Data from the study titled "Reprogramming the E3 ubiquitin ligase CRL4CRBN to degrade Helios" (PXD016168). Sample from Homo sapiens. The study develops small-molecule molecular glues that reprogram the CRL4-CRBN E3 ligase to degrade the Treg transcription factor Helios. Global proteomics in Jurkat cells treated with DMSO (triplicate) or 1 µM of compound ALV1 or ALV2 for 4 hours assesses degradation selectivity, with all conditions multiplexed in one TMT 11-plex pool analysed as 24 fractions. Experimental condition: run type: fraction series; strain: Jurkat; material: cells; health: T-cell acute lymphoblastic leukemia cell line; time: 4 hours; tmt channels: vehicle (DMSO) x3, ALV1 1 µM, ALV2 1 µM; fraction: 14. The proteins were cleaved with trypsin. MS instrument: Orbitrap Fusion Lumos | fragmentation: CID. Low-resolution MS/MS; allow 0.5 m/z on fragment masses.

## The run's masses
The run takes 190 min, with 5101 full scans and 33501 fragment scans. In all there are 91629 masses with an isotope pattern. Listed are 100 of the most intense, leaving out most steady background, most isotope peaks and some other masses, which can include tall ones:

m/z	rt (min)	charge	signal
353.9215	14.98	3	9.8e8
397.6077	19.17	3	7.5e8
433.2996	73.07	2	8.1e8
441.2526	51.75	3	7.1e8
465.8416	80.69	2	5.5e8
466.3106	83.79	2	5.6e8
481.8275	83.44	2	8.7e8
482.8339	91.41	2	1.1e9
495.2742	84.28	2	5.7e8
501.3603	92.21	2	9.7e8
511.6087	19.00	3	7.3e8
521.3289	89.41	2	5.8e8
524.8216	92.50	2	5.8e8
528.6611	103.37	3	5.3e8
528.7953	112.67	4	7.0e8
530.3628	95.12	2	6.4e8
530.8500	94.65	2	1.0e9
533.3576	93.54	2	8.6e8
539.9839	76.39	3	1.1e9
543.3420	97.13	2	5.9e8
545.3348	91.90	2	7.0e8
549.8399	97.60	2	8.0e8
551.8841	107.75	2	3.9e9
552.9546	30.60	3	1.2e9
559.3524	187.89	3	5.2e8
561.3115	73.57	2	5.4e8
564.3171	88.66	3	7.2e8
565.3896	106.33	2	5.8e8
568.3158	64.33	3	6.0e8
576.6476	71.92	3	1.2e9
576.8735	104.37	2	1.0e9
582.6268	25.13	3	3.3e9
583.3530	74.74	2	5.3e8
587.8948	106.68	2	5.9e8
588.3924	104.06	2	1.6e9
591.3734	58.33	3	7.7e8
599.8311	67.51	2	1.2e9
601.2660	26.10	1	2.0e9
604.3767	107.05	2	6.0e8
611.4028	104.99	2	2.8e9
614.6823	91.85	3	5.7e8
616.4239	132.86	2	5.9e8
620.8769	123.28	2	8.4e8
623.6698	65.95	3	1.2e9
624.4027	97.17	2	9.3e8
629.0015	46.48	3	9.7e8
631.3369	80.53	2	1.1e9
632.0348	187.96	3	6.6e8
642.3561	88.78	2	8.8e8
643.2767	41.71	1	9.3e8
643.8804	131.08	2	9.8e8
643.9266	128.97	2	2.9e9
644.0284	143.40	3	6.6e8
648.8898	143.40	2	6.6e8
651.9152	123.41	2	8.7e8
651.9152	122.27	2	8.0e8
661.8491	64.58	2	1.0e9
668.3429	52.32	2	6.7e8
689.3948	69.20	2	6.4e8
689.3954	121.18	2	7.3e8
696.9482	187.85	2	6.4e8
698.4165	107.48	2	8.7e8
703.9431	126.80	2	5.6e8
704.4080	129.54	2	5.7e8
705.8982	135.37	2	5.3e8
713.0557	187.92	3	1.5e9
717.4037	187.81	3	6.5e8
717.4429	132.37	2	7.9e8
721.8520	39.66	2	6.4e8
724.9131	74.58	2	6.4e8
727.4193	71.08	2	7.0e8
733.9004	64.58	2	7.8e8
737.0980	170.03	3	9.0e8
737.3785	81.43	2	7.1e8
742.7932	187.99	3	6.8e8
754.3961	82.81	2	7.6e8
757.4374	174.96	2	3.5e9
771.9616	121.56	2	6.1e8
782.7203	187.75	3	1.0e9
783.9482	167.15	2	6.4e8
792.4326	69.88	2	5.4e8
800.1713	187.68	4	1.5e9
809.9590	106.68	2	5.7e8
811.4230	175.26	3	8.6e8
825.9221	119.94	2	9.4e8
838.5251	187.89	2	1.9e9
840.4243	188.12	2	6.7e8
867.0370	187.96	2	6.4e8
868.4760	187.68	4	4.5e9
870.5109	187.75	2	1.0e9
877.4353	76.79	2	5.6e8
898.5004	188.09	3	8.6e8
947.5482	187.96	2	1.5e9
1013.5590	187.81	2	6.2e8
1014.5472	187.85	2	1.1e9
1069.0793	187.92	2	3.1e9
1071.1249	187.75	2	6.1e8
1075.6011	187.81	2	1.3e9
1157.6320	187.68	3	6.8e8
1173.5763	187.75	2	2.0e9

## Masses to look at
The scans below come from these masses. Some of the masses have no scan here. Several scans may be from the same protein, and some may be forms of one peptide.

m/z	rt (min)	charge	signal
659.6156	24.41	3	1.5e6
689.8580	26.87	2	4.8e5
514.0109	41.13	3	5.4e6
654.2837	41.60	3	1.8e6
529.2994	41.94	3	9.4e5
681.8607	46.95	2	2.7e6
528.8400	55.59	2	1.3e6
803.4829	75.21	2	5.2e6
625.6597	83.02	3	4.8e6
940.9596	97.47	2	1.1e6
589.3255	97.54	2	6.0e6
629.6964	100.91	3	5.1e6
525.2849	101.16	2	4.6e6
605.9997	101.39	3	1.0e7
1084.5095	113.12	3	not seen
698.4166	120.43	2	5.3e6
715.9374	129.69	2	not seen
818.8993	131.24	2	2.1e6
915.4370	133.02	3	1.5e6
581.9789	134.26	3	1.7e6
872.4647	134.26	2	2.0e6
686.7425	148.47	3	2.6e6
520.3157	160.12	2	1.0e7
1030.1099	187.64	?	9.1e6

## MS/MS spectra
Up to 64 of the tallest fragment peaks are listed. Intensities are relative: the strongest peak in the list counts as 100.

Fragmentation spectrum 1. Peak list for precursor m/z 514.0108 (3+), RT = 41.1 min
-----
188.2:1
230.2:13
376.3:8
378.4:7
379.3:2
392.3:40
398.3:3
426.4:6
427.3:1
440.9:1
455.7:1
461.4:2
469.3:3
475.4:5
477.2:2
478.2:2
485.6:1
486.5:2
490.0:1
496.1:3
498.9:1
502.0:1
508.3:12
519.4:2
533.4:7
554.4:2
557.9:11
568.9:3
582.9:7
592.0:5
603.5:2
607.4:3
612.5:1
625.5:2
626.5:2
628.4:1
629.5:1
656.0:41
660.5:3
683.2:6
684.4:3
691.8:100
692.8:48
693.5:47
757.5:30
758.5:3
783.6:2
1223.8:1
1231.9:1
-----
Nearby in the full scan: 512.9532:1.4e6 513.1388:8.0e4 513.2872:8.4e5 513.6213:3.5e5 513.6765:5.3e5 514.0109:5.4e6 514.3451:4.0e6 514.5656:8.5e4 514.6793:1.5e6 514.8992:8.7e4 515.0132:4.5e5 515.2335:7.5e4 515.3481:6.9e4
Ranking:
* [TMT6plex]-PVK[TMT6plex]PGQVK[TMT6plex], 99%
Protein: Osteoclast-stimulating factor 1 (OSTF1, Q92882)
Peak annotations: 392.3 is b3++, 757.5 is y5, 508.3 is parent-H2O+++, 557.9 is y6++, 376.3 is y1, 533.4 is b6++, 582.9 is b7++, 426.4 is b2, 475.4 is y2, 469.3 is b5++, 607.4 is y7++, 660.5 is y4, 758.5 is y5 iso1, 398.3 is a2, 783.6 is b3, 603.5 is y3, 427.3 is b2 iso1

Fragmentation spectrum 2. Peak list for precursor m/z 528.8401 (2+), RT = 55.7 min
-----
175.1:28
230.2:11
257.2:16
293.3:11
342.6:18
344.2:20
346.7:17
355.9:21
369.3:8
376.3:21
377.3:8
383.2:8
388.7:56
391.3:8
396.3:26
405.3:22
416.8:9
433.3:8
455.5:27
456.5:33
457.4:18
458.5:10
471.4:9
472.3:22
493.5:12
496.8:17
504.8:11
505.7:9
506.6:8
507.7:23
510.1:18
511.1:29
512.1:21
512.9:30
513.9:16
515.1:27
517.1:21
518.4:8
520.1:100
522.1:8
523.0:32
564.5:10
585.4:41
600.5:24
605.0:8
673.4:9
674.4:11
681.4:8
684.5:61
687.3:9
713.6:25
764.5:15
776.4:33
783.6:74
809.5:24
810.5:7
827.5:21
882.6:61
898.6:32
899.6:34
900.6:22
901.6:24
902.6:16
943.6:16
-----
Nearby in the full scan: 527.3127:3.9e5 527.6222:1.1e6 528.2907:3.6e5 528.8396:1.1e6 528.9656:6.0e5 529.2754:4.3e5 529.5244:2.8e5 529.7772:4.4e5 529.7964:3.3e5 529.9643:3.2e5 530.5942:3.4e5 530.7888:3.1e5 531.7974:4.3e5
Ranking:
* [TMT6plex]-NIQVVVR, 99%
Protein: Kinesin-like protein KIF11 (KIF11, P52732)
Peak annotations: 520.1 is parent-H2O++, 783.6 is b5, 882.6 is b6, 684.5 is b4, 585.4 is b3, 175.1 is y1, 713.6 is y6, 600.5 is y5, 472.3 is y4, 344.2 is b1, 457.4 is b2, 257.2 is y2-NH3

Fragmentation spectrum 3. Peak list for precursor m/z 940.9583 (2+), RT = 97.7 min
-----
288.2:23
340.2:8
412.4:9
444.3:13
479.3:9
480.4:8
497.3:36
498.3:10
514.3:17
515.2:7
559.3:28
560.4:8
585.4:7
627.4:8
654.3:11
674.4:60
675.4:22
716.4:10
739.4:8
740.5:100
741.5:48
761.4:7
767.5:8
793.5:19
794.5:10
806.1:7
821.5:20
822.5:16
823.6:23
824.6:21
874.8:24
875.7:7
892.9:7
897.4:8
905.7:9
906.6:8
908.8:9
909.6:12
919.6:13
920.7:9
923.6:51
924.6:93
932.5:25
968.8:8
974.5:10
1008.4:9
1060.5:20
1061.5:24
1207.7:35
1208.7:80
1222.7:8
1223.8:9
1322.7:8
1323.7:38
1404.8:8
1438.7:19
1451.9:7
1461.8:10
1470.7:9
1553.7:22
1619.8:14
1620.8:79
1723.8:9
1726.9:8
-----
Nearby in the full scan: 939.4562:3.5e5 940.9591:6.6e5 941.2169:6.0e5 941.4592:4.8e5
Ranking: no confident match

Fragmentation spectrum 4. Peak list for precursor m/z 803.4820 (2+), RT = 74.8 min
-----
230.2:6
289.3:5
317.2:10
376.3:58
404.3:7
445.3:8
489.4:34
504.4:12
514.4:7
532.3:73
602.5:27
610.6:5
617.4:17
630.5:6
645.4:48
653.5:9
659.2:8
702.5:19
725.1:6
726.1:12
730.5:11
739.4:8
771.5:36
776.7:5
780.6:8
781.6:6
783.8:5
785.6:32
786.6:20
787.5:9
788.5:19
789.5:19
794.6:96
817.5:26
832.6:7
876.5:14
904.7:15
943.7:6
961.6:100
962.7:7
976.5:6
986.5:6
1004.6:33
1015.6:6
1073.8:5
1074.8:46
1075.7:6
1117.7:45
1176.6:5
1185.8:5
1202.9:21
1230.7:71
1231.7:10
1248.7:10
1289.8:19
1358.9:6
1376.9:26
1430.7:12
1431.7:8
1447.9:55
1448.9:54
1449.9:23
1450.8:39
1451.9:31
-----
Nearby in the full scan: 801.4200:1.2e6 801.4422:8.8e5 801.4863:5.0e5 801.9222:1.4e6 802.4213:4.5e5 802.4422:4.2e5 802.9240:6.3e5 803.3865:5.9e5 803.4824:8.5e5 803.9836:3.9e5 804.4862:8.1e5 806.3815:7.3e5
Ranking:
* [TMT6plex]-SSQIGSSQLLK[TMT6plex], 99%
Protein: KAT8 regulatory NSL complex subunit 3 (KANSL3, Q9P2N6)
Peak annotations: 961.6 is y7, 794.6 is parent-H2O++, 532.3 is b3, 1230.7 is b10, 376.3 is y1 or a2, 645.4 is b4, 1074.8 is y8, 1117.7 is b9, 771.5 is b6-H2O, 489.4 is y2, 1004.6 is b8, 602.5 is y3, 817.5 is y5, 1202.9 is y9, 702.5 is b5, 1289.8 is y10, 789.5 is b6, 617.4 is a4, 904.7 is y6, 876.5 is b7, 504.4 is a3, 730.5 is y4, 317.2 is b1, 1231.7 is b10 iso1, 514.4 is b3-H2O, 404.3 is b2, 962.7 is y7 iso1, 986.5 is b8-H2O, 976.5 is a8, 1075.7 is y8 iso1, 943.7 is y7-H2O, 289.3 is a1, 1185.8 is y9-NH3

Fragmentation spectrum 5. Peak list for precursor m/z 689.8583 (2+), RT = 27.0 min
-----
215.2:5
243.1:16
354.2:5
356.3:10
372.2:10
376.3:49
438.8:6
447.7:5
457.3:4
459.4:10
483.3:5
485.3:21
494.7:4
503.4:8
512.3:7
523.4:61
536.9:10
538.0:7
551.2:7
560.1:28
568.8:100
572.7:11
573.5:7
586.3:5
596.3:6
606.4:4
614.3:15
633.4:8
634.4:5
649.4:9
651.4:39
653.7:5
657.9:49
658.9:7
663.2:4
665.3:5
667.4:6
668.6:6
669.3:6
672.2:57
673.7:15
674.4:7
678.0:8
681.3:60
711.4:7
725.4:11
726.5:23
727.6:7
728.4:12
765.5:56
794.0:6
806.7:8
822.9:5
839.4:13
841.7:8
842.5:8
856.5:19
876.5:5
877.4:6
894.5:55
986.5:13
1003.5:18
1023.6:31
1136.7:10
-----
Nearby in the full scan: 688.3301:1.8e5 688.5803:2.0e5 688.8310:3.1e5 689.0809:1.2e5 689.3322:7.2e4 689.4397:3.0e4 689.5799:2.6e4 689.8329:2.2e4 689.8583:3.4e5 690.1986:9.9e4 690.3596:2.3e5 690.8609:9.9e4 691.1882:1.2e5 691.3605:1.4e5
Ranking:
* LELEENQM[Oxidation]K[TMT6plex], 99%
Protein: ATP-binding cassette sub-family F member 2 (ABCF2, Q9UG63)
Peak annotations: 568.8 is y7++, 523.4 is y2, 681.3 is parent-H2O++, 765.5 is y4, 894.5 is y5, 376.3 is y1, 651.4 is y3, 1023.6 is y6, 485.3 is b4, 856.5 is b7, 1003.5 is b8, 243.1 is b2, 614.3 is b5, 839.4 is b7-NH3, 986.5 is b8-NH3, 728.4 is b6, 356.3 is b3, 1136.7 is y7, 503.4 is y6-H2O++, 711.4 is b6-NH3, 512.3 is y6++, 596.3 is b5-H2O, 877.4 is y5-NH3, 586.3 is a5, 876.5 is y5-H2O, 215.2 is a2, 457.3 is a4

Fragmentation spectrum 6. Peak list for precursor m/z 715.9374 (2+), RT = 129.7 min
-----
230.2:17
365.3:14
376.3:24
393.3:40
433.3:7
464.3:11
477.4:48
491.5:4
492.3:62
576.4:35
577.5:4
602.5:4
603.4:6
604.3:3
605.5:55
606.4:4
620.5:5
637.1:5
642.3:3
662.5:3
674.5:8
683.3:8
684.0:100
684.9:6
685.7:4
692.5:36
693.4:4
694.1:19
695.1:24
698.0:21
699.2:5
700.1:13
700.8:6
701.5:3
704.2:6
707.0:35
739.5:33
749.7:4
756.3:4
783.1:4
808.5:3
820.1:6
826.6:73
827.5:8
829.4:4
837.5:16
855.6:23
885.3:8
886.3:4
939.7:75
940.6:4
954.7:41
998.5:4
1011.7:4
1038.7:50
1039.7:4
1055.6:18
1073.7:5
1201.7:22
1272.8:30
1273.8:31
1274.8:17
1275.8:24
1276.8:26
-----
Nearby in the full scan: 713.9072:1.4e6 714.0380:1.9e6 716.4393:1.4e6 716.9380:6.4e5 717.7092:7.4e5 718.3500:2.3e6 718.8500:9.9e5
Ranking:
* [TMT6plex]-YVLSYVTK[TMT6plex], 99%
Protein: Centromere-associated protein E (CENPE, Q02224)
Peak annotations: 939.7 is y6, 826.6 is y5, 492.3 is b2, 605.5 is b3, 1038.7 is y7, 477.4 is y2, 954.7 is b6, 393.3 is b1, 692.5 is b4, 576.4 is y3, 707.0 is parent-H2O++, 739.5 is y4, 376.3 is y1, 855.6 is b5, 1055.6 is b7, 837.5 is b5-H2O, 365.3 is a1, 464.3 is a2, 827.5 is y5 iso1, 674.5 is b4-H2O, 693.4 is b4 iso1, 606.4 is b3 iso1, 1039.7 is y7 iso1, 940.6 is y6 iso1, 808.5 is y5-H2O

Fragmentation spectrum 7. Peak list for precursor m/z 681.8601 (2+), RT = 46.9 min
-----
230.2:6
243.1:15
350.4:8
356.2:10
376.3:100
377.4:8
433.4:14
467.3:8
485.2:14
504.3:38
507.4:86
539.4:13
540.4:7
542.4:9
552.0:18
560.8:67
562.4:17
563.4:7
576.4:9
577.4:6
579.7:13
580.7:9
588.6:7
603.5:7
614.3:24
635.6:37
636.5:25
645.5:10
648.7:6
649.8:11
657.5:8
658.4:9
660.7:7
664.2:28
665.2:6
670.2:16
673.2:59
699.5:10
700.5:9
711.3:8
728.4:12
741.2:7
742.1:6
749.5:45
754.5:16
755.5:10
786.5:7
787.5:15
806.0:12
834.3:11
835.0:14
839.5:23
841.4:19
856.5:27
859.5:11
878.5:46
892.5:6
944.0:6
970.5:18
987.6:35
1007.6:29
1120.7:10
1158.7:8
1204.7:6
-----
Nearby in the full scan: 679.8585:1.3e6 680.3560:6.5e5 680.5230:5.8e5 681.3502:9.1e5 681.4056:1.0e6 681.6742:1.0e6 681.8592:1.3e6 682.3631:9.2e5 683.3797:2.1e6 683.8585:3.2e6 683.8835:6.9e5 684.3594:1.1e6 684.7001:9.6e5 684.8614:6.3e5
Against scan 5, the neutral mass is about 16.00 Da lighter. The peaks in common include that scan's b2, b3, b4, b5, b6, b7 and y1. Moved by the same mass: scan 5's b8 to 987.6, y2 to 507.4, y3 to 635.6, y4 to 749.5, y5 to 878.5.
Ranking:
* LELEENQMK[TMT6plex], 99%
Protein: ATP-binding cassette sub-family F member 2 (ABCF2, Q9UG63)
Peak annotations: 376.3 is y1, 507.4 is y2, 560.8 is y7++, 673.2 is parent-H2O++, 878.5 is y5, 749.5 is y4, 504.3 is y6++, 635.6 is y3, 987.6 is b8, 1007.6 is y6, 856.5 is b7, 614.3 is b5, 839.5 is b7-NH3, 552.0 is y7-H2O++, 970.5 is b8-NH3, 243.1 is b2, 485.2 is b4, 728.4 is b6, 1120.7 is y7, 356.2 is b3, 377.4 is y1 iso1, 711.3 is b6-NH3, 467.3 is b4-H2O

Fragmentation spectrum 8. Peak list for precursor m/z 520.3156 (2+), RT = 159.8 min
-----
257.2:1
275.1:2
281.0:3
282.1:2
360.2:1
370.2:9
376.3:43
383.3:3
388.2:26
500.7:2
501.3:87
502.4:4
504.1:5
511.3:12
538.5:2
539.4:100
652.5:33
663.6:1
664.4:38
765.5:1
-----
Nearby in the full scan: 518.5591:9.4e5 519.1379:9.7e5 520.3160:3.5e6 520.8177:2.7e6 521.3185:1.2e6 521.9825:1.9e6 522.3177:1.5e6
Ranking: none found

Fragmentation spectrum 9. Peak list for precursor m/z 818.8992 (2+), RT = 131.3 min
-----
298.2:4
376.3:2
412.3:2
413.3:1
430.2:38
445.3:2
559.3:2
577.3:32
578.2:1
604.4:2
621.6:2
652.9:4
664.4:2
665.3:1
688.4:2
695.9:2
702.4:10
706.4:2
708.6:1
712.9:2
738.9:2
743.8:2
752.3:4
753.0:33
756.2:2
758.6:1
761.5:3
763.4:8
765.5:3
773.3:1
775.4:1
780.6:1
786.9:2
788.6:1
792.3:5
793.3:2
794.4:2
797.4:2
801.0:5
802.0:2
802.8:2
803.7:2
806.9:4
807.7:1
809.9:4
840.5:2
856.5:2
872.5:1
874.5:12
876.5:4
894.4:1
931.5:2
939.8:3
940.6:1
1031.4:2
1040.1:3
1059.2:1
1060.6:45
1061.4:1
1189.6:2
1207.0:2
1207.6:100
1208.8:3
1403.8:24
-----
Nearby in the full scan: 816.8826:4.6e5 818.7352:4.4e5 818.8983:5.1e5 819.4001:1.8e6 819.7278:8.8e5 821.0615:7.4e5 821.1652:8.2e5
Ranking:
* [TMT6plex]-VDDDSLGEFPVTN, 99%
Protein: Zinc finger protein ubi-d4 (DPF2, Q92785)
Peak annotations: 1207.6 is b9, 1060.6 is b8, 430.2 is y4, 577.3 is y5, 1403.8 is b11, 874.5 is b6, 763.4 is y7, 809.9 is parent-H2O++, 876.5 is y8, 1208.8 is b9 iso1, 761.5 is b5, 931.5 is b7, 412.3 is y4-H2O, 578.2 is y5 iso1, 1061.4 is b8 iso1

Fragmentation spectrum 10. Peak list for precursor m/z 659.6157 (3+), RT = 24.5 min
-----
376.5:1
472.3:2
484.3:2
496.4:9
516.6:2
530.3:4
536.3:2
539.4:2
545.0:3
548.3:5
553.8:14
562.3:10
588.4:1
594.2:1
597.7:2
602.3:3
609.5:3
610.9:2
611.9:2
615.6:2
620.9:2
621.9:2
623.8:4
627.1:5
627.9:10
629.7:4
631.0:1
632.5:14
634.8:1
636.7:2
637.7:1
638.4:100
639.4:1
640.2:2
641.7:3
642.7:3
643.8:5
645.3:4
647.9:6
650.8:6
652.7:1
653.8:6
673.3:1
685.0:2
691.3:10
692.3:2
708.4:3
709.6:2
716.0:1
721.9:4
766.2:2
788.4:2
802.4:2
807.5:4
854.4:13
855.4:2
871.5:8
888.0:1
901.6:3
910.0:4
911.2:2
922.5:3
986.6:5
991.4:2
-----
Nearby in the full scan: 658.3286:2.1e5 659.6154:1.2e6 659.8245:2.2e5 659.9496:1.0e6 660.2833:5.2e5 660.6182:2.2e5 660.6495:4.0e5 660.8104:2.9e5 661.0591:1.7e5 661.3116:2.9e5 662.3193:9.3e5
Ranking:
* [TMT6plex]-YSEM[Oxidation]DDHYEC[Carbamidomethyl]LNR, 99%
Protein: Centromere-associated protein E (CENPE, Q02224)
Peak annotations: 553.8 is y8++, 854.4 is y6, 691.3 is y5, 562.3 is y4, 496.4 is y7++, 871.5 is b5, 643.8 is b8++, 986.6 is b6, 708.4 is b9++, 685.0 is y10++, 855.4 is y6 iso1, 692.3 is y5 iso1

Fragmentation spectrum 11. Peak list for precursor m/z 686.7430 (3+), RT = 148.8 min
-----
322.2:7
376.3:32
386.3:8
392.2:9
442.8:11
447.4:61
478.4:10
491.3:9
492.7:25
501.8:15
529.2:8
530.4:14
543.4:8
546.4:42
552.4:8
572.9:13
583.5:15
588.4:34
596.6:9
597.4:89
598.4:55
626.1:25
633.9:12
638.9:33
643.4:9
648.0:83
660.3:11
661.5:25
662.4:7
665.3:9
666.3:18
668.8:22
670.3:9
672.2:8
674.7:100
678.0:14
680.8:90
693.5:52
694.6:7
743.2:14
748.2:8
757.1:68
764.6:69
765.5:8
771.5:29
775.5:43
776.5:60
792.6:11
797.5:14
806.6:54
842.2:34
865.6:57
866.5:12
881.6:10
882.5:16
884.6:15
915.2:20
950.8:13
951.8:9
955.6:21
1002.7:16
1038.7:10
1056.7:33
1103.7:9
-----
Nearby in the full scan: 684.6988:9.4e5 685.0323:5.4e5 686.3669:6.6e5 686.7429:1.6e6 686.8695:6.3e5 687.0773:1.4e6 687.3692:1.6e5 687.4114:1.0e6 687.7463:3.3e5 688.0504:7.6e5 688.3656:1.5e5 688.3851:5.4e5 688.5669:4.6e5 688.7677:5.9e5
Ranking:
* [TMT6plex]-AASALQIATHTAFVAK[TMT6plex], 99%
Protein: Lamina-associated polypeptide 2, isoform alpha (TMPO, P42166)
Peak annotations: 680.8 is parent-H2O+++, 597.4 is b10++, 648.0 is b11++, 764.6 is y5, 757.1 is b13++, 447.4 is y2, 865.6 is y6, 806.6 is b14++, 693.5 is y4, 546.4 is y3, 842.2 is b15++, 638.9 is b11-H2O++, 1056.7 is b9, 376.3 is y1, 771.5 is b6, 955.6 is b8, 1002.7 is y7, 501.8 is y7++, 884.6 is b7, 797.5 is b14-H2O++, 530.4 is b4, 866.5 is y6 iso1, 1038.7 is b9-H2O, 478.4 is b8++, 643.4 is b5, 1103.7 is y8, 543.4 is y8-H2O++, 552.4 is y8++, 322.2 is b5++, 694.6 is y4 iso1

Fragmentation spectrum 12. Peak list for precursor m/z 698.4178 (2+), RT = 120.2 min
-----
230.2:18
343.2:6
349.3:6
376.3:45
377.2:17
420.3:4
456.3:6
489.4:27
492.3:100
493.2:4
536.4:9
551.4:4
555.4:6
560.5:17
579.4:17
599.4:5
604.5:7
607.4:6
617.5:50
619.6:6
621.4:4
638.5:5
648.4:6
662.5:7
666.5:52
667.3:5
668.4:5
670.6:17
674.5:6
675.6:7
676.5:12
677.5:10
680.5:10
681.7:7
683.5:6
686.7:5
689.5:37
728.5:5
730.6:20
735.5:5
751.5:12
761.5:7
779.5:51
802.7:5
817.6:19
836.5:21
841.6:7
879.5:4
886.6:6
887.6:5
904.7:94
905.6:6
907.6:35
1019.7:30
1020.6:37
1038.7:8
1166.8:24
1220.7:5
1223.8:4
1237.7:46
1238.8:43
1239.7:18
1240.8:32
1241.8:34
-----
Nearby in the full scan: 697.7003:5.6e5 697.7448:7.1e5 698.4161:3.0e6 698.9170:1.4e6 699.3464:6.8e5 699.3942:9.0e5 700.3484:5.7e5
Ranking:
* [TMT6plex]-FDSSLGALK[TMT6plex], 99%
Protein: Centromere-associated protein E (CENPE, Q02224)
Peak annotations: 492.3 is b2, 904.7 is y7, 666.5 is b4, 779.5 is b5, 617.5 is y4, 376.3 is y1, 1020.6 is b8, 689.5 is parent-H2O++, 907.6 is b7, 1019.7 is y8, 489.4 is y2, 836.5 is b6, 730.6 is y5, 817.6 is y6, 579.4 is b3, 560.5 is y3, 751.5 is a5, 761.5 is b5-H2O, 886.6 is y7-H2O, 905.6 is y7 iso1, 349.3 is a1, 648.4 is b4-H2O, 638.5 is a4, 667.3 is b4 iso1, 551.4 is a3, 879.5 is a7, 493.2 is b2 iso1

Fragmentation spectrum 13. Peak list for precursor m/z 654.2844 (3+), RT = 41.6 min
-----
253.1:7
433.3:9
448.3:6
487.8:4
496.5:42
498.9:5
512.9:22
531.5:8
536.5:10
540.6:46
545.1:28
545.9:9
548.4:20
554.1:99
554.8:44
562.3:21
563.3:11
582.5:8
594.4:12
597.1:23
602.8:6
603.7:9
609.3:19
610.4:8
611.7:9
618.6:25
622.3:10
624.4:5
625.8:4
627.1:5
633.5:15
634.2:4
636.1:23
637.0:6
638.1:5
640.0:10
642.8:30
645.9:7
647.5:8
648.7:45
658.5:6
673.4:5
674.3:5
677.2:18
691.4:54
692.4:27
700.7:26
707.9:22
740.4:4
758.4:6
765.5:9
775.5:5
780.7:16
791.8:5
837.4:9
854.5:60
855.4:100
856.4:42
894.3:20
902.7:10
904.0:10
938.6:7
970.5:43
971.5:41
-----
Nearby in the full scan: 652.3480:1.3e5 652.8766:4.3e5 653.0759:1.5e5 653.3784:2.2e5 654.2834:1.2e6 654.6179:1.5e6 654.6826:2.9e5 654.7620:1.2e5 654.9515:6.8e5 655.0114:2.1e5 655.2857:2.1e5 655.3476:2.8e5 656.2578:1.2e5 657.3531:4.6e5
Against scan 10, the neutral mass is about 15.99 Da lighter. Recurring here: that scan's y4, y5, y6 and y7++. Moved by the same mass, divided by the ion's charge: scan 10's b5 to 855.4, b6 to 970.5, b8++ to 636.1, b9++ to 700.7, y10++ to 677.2.
Ranking:
* [TMT6plex]-YSEMDDHYEC[Carbamidomethyl]LNR, 99%
Protein: Centromere-associated protein E (CENPE, Q02224)
Peak annotations: 855.4 is b5, 554.1 is y8++ or b7++, 854.5 is y6, 691.4 is y5, 648.7 is parent-H2O+++, 970.5 is b6, 496.5 is y7++, 856.4 is b5 iso1, 692.4 is y5 iso1, 700.7 is b9++, 636.1 is b8++, 562.3 is y4, 894.3 is b12++, 609.3 is b3, 677.2 is y10++, 611.7 is y9++, 610.4 is b3 iso1, 674.3 is y5-NH3, 673.4 is y5-H2O, 740.4 is b4

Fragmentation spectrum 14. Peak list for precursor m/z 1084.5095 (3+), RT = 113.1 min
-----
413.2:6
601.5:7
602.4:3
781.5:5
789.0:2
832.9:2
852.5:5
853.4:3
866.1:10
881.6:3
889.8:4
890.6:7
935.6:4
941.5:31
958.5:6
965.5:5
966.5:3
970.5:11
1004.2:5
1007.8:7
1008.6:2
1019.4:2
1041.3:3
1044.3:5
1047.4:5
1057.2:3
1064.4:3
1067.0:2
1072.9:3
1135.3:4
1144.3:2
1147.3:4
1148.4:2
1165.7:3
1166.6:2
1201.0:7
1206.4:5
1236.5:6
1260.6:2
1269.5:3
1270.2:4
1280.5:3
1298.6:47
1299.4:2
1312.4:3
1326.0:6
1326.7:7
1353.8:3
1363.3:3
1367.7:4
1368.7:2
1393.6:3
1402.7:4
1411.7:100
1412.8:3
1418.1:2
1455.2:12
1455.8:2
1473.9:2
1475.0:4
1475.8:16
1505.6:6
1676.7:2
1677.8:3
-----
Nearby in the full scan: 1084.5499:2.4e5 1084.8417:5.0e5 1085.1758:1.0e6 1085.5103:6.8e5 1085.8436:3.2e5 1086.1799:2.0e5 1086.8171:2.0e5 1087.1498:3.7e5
Ranking:
* [Acetyl]-AETSPEPSGQLVVHSDAHSDTVLASFEDQR, 99%
Protein: Zinc finger and BTB domain-containing protein 24 (ZBTB24, O43167)
Peak annotations: 1298.6 is y24++, 941.5 is y26+++, 1455.2 is y27++, 970.5 is y27+++, 1007.8 is y18++, 413.2 is b4-H2O, 852.5 is y7, 1206.4 is y22++, 1044.3 is b20++, 965.5 is y8, 889.8 is y16++, 1367.7 is y12, 1475.0 is b14, 853.4 is y7 iso1, 1165.7 is y10, 966.5 is y8 iso1, 1677.8 is b16 iso1, 1057.2 is y19++, 1368.7 is y12 iso1, 1676.7 is b16, 1144.3 is b22++, 1166.6 is y10 iso1

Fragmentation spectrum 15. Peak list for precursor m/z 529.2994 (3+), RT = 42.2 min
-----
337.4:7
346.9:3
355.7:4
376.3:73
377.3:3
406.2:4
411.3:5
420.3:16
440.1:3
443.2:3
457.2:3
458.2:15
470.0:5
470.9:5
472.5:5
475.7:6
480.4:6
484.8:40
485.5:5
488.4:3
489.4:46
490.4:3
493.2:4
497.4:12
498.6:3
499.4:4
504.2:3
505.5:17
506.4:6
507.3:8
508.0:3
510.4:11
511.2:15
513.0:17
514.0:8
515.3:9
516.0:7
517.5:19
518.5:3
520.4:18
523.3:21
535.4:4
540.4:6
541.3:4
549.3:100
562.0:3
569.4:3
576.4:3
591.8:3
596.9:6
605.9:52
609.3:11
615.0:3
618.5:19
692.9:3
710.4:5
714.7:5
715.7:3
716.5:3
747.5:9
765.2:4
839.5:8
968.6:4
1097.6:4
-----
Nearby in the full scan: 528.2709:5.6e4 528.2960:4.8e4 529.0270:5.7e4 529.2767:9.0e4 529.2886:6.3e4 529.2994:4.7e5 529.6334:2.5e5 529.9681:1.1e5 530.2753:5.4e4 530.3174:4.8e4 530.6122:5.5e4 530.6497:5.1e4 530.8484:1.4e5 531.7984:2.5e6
Ranking:
* [TMT6plex]-HLETEEELK[TMT6plex], 99%
Protein: Centromere-associated protein E (CENPE, Q02224)
Peak annotations: 549.3 is b7++, 376.3 is y1, 605.9 is b8++, 489.4 is y2, 484.8 is b6++, 523.3 is parent-H2O+++, 618.5 is y3, 420.3 is b5++, 609.3 is b3, 747.5 is y4, 839.5 is b5, 480.4 is b2, 710.4 is b4, 968.6 is b6, 1097.6 is b7, 355.7 is b4++, 490.4 is y2 iso1, 377.3 is y1 iso1

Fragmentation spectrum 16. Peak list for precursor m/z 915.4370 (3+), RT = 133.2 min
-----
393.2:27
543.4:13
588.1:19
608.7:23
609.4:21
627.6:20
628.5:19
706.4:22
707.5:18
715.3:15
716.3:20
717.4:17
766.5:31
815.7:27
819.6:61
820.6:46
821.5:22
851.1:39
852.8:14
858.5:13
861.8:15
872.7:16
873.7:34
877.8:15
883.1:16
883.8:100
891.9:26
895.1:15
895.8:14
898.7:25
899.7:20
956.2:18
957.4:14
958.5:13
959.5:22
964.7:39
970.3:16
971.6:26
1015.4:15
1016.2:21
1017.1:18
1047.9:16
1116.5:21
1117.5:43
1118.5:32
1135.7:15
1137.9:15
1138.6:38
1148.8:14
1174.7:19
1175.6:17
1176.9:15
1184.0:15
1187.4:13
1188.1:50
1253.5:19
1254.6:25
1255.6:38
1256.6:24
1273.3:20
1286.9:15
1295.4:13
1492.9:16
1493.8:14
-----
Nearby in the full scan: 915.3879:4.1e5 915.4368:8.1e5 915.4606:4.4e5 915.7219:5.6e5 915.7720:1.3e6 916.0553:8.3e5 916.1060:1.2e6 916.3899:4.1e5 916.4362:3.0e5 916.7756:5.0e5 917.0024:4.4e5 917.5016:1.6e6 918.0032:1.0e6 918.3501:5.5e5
Ranking:
* [TMT6plex]-ALEYIPNNAYLHC[Carbamidomethyl]QIGC[Carbamidomethyl]C[Carbamidomethyl]YR, 90%
Protein: Interferon-induced protein with tetratricopeptide repeats 2 (IFIT2, P09913)
Peak annotations: 819.6 is b5, 898.7 is b6-H2O, 706.4 is b4, 1116.5 is y8, 1253.5 is y9, 895.1 is b13++, 715.3 is y5, 543.4 is b3

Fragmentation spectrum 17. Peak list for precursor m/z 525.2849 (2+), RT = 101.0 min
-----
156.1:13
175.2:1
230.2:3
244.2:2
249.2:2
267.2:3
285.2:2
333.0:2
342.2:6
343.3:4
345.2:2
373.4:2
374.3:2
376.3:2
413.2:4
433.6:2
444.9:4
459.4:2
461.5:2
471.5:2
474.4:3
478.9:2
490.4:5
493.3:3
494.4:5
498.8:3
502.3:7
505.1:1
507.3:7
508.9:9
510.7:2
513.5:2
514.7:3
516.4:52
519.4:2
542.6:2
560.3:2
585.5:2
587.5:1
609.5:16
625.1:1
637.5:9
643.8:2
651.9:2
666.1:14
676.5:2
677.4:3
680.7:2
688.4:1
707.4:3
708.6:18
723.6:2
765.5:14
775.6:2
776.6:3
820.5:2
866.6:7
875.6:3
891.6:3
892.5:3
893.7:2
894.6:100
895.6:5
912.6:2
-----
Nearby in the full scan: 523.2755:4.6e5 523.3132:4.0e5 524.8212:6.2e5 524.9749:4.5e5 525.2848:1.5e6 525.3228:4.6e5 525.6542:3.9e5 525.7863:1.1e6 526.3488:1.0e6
Ranking:
* [TMT6plex]-LFFAGEH, 99%
Protein: Lysine-specific histone demethylase 1A (KDM1A, O60341)
Peak annotations: 894.6 is b6, 516.4 is parent-H2O++, 708.6 is b4, 609.5 is a3, 765.5 is b5, 156.1 is y1, 637.5 is b3, 866.6 is a6, 342.2 is y3, 895.6 is b6 iso1, 490.4 is b2, 413.2 is y4, 343.3 is b1, 707.4 is y6, 267.2 is y2-H2O

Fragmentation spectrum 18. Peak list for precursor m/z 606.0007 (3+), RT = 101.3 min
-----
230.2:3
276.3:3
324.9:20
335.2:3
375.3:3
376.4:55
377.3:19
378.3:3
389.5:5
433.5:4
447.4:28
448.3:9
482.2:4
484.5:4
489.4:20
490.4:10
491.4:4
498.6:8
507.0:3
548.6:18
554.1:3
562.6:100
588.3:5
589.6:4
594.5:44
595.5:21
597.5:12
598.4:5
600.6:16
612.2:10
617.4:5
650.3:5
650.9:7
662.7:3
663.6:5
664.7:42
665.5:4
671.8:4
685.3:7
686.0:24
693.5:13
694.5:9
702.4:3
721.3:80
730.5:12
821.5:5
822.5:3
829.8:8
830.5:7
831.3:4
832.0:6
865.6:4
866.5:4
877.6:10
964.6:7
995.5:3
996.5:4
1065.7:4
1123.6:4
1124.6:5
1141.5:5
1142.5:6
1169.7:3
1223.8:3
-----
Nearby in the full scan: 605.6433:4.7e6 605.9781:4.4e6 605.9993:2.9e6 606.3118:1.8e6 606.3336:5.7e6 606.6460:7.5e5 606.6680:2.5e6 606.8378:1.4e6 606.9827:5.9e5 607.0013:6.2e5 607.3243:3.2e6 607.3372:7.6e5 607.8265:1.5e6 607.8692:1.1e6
Ranking:
* [TMT6plex]-RFDESMQVFAK[TMT6plex], 99%
Protein: Vam6/Vps39-like protein (VPS39, Q96JC1)
Peak annotations: 562.6 is b7++, 721.3 is b10++, 376.4 is y1, 594.5 is y3, 447.4 is y2, 595.5 is y3 iso1, 324.9 is b3++, 489.4 is b6-H2O++, 377.3 is y1 iso1, 693.5 is y4, 612.2 is b8++, 448.3 is y2 iso1, 498.6 is b6++, 685.3 is b9++, 389.5 is b4++, 821.5 is y5, 1123.6 is b7, 995.5 is b6, 822.5 is y5 iso1

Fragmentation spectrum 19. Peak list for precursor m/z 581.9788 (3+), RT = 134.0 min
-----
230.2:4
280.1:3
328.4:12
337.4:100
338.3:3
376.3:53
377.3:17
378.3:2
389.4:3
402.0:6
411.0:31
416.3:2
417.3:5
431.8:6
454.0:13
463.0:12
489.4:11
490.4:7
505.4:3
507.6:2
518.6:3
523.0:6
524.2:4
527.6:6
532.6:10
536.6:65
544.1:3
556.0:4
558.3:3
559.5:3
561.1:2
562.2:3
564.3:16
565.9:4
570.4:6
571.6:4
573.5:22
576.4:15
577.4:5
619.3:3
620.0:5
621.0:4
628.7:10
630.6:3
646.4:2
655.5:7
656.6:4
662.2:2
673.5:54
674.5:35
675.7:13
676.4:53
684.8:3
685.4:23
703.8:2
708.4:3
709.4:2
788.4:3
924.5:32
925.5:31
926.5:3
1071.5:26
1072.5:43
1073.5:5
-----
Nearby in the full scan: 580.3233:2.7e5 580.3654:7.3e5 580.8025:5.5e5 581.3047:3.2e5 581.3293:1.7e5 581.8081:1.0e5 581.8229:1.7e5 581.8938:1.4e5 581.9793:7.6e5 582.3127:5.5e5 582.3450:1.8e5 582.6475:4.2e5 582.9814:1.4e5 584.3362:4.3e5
Ranking:
* [TMT6plex]-DFSESEFPSIK[TMT6plex], 99%
Protein: Centromere-associated protein E (CENPE, Q02224)
Peak annotations: 337.4 is y4++, 536.6 is b7++, 673.5 is y4, 376.3 is y1, 924.5 is b6, 411.0 is y5++, 1071.5 is b7, 377.3 is y1 iso1, 576.4 is y3, 454.0 is b6-H2O++, 463.0 is b6++, 489.4 is y2, 628.7 is b9++, 655.5 is y4-H2O, 577.4 is y3 iso1, 708.4 is b4

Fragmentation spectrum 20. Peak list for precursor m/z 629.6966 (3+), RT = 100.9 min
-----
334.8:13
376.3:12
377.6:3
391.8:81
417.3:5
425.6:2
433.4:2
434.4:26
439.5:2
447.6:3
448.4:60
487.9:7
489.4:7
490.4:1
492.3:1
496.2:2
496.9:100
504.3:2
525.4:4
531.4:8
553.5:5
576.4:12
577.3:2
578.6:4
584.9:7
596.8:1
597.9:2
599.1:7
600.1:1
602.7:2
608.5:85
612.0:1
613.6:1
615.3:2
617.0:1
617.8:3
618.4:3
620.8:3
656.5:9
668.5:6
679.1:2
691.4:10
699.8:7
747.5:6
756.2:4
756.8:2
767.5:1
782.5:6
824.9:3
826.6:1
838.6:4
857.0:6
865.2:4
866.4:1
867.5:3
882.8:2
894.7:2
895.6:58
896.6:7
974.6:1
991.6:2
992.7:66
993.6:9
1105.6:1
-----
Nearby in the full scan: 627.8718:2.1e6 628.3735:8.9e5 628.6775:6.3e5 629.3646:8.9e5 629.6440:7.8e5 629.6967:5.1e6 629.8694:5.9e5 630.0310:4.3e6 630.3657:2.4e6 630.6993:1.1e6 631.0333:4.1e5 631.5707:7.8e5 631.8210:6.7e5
Ranking:
* [TMT6plex]-TTVHNIPGFDSIK[TMT6plex], 99%
Protein: Protein kintoun (DNAAF2, Q9NVR5)
Peak annotations: 496.9 is y7++ or b7++, 391.8 is b5++, 992.7 is b7 or y7, 448.4 is y6++ or b6++, 895.6 is y6 or b6, 334.8 is b4++, 576.4 is y3, 376.3 is y1, 691.4 is y4, 656.5 is b10++, 531.4 is b3, 599.1 is b9++, 489.4 is y2, 668.5 is b4, 782.5 is b5, 553.5 is y8++, 838.6 is y5, 525.4 is b8++, 577.3 is y3 iso1, 490.4 is y2 iso1

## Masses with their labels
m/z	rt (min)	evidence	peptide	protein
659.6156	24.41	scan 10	[TMT6plex]-YSEM[Oxidation]DDHYEC[Carbamidomethyl]LNR	CENPE
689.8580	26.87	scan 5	LELEENQM[Oxidation]K[TMT6plex]	ABCF2
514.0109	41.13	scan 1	[TMT6plex]-PVK[TMT6plex]PGQVK[TMT6plex]	OSTF1
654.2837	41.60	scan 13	[TMT6plex]-YSEMDDHYEC[Carbamidomethyl]LNR	CENPE
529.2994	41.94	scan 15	[TMT6plex]-HLETEEELK[TMT6plex]	CENPE
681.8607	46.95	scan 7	LELEENQMK[TMT6plex]	ABCF2
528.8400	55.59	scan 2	[TMT6plex]-NIQVVVR	KIF11
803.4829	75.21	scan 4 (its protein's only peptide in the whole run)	[TMT6plex]-SSQIGSSQLLK[TMT6plex]	KANSL3 (rests on one peptide)
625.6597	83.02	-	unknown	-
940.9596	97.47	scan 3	unknown	-
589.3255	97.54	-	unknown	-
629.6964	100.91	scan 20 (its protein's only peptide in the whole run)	[TMT6plex]-TTVHNIPGFDSIK[TMT6plex]	DNAAF2 (rests on one peptide)
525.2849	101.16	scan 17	[TMT6plex]-LFFAGEH	KDM1A
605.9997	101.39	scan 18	[TMT6plex]-RFDESMQVFAK[TMT6plex]	VPS39
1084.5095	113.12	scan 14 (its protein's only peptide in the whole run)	[Acetyl]-AETSPEPSGQLVVHSDAHSDTVLASFEDQR	ZBTB24 (rests on one peptide)
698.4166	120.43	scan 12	[TMT6plex]-FDSSLGALK[TMT6plex]	CENPE
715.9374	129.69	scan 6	[TMT6plex]-YVLSYVTK[TMT6plex]	CENPE
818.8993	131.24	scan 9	[TMT6plex]-VDDDSLGEFPVTN	DPF2
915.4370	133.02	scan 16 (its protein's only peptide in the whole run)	[TMT6plex]-ALEYIPNNAYLHC[Carbamidomethyl]QIGC[Carbamidomethyl]C[Carbamidomethyl]YR	IFIT2 (rests on one peptide)
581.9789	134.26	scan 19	[TMT6plex]-DFSESEFPSIK[TMT6plex]	CENPE
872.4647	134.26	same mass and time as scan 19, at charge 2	[TMT6plex]-DFSESEFPSIK[TMT6plex]	CENPE
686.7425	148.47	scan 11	[TMT6plex]-AASALQIATHTAFVAK[TMT6plex]	TMPO
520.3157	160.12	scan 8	unknown	-
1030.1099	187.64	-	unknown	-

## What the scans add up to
- Scans 6, 10, 12, 13, 15 and 19: 5 peptides of Centromere-associated protein E (CENPE, Q02224). These scans cover residues 857-865, 1472-1480, 2107-2119, 2175-2182 and 2245-2255 of its 2701 residues.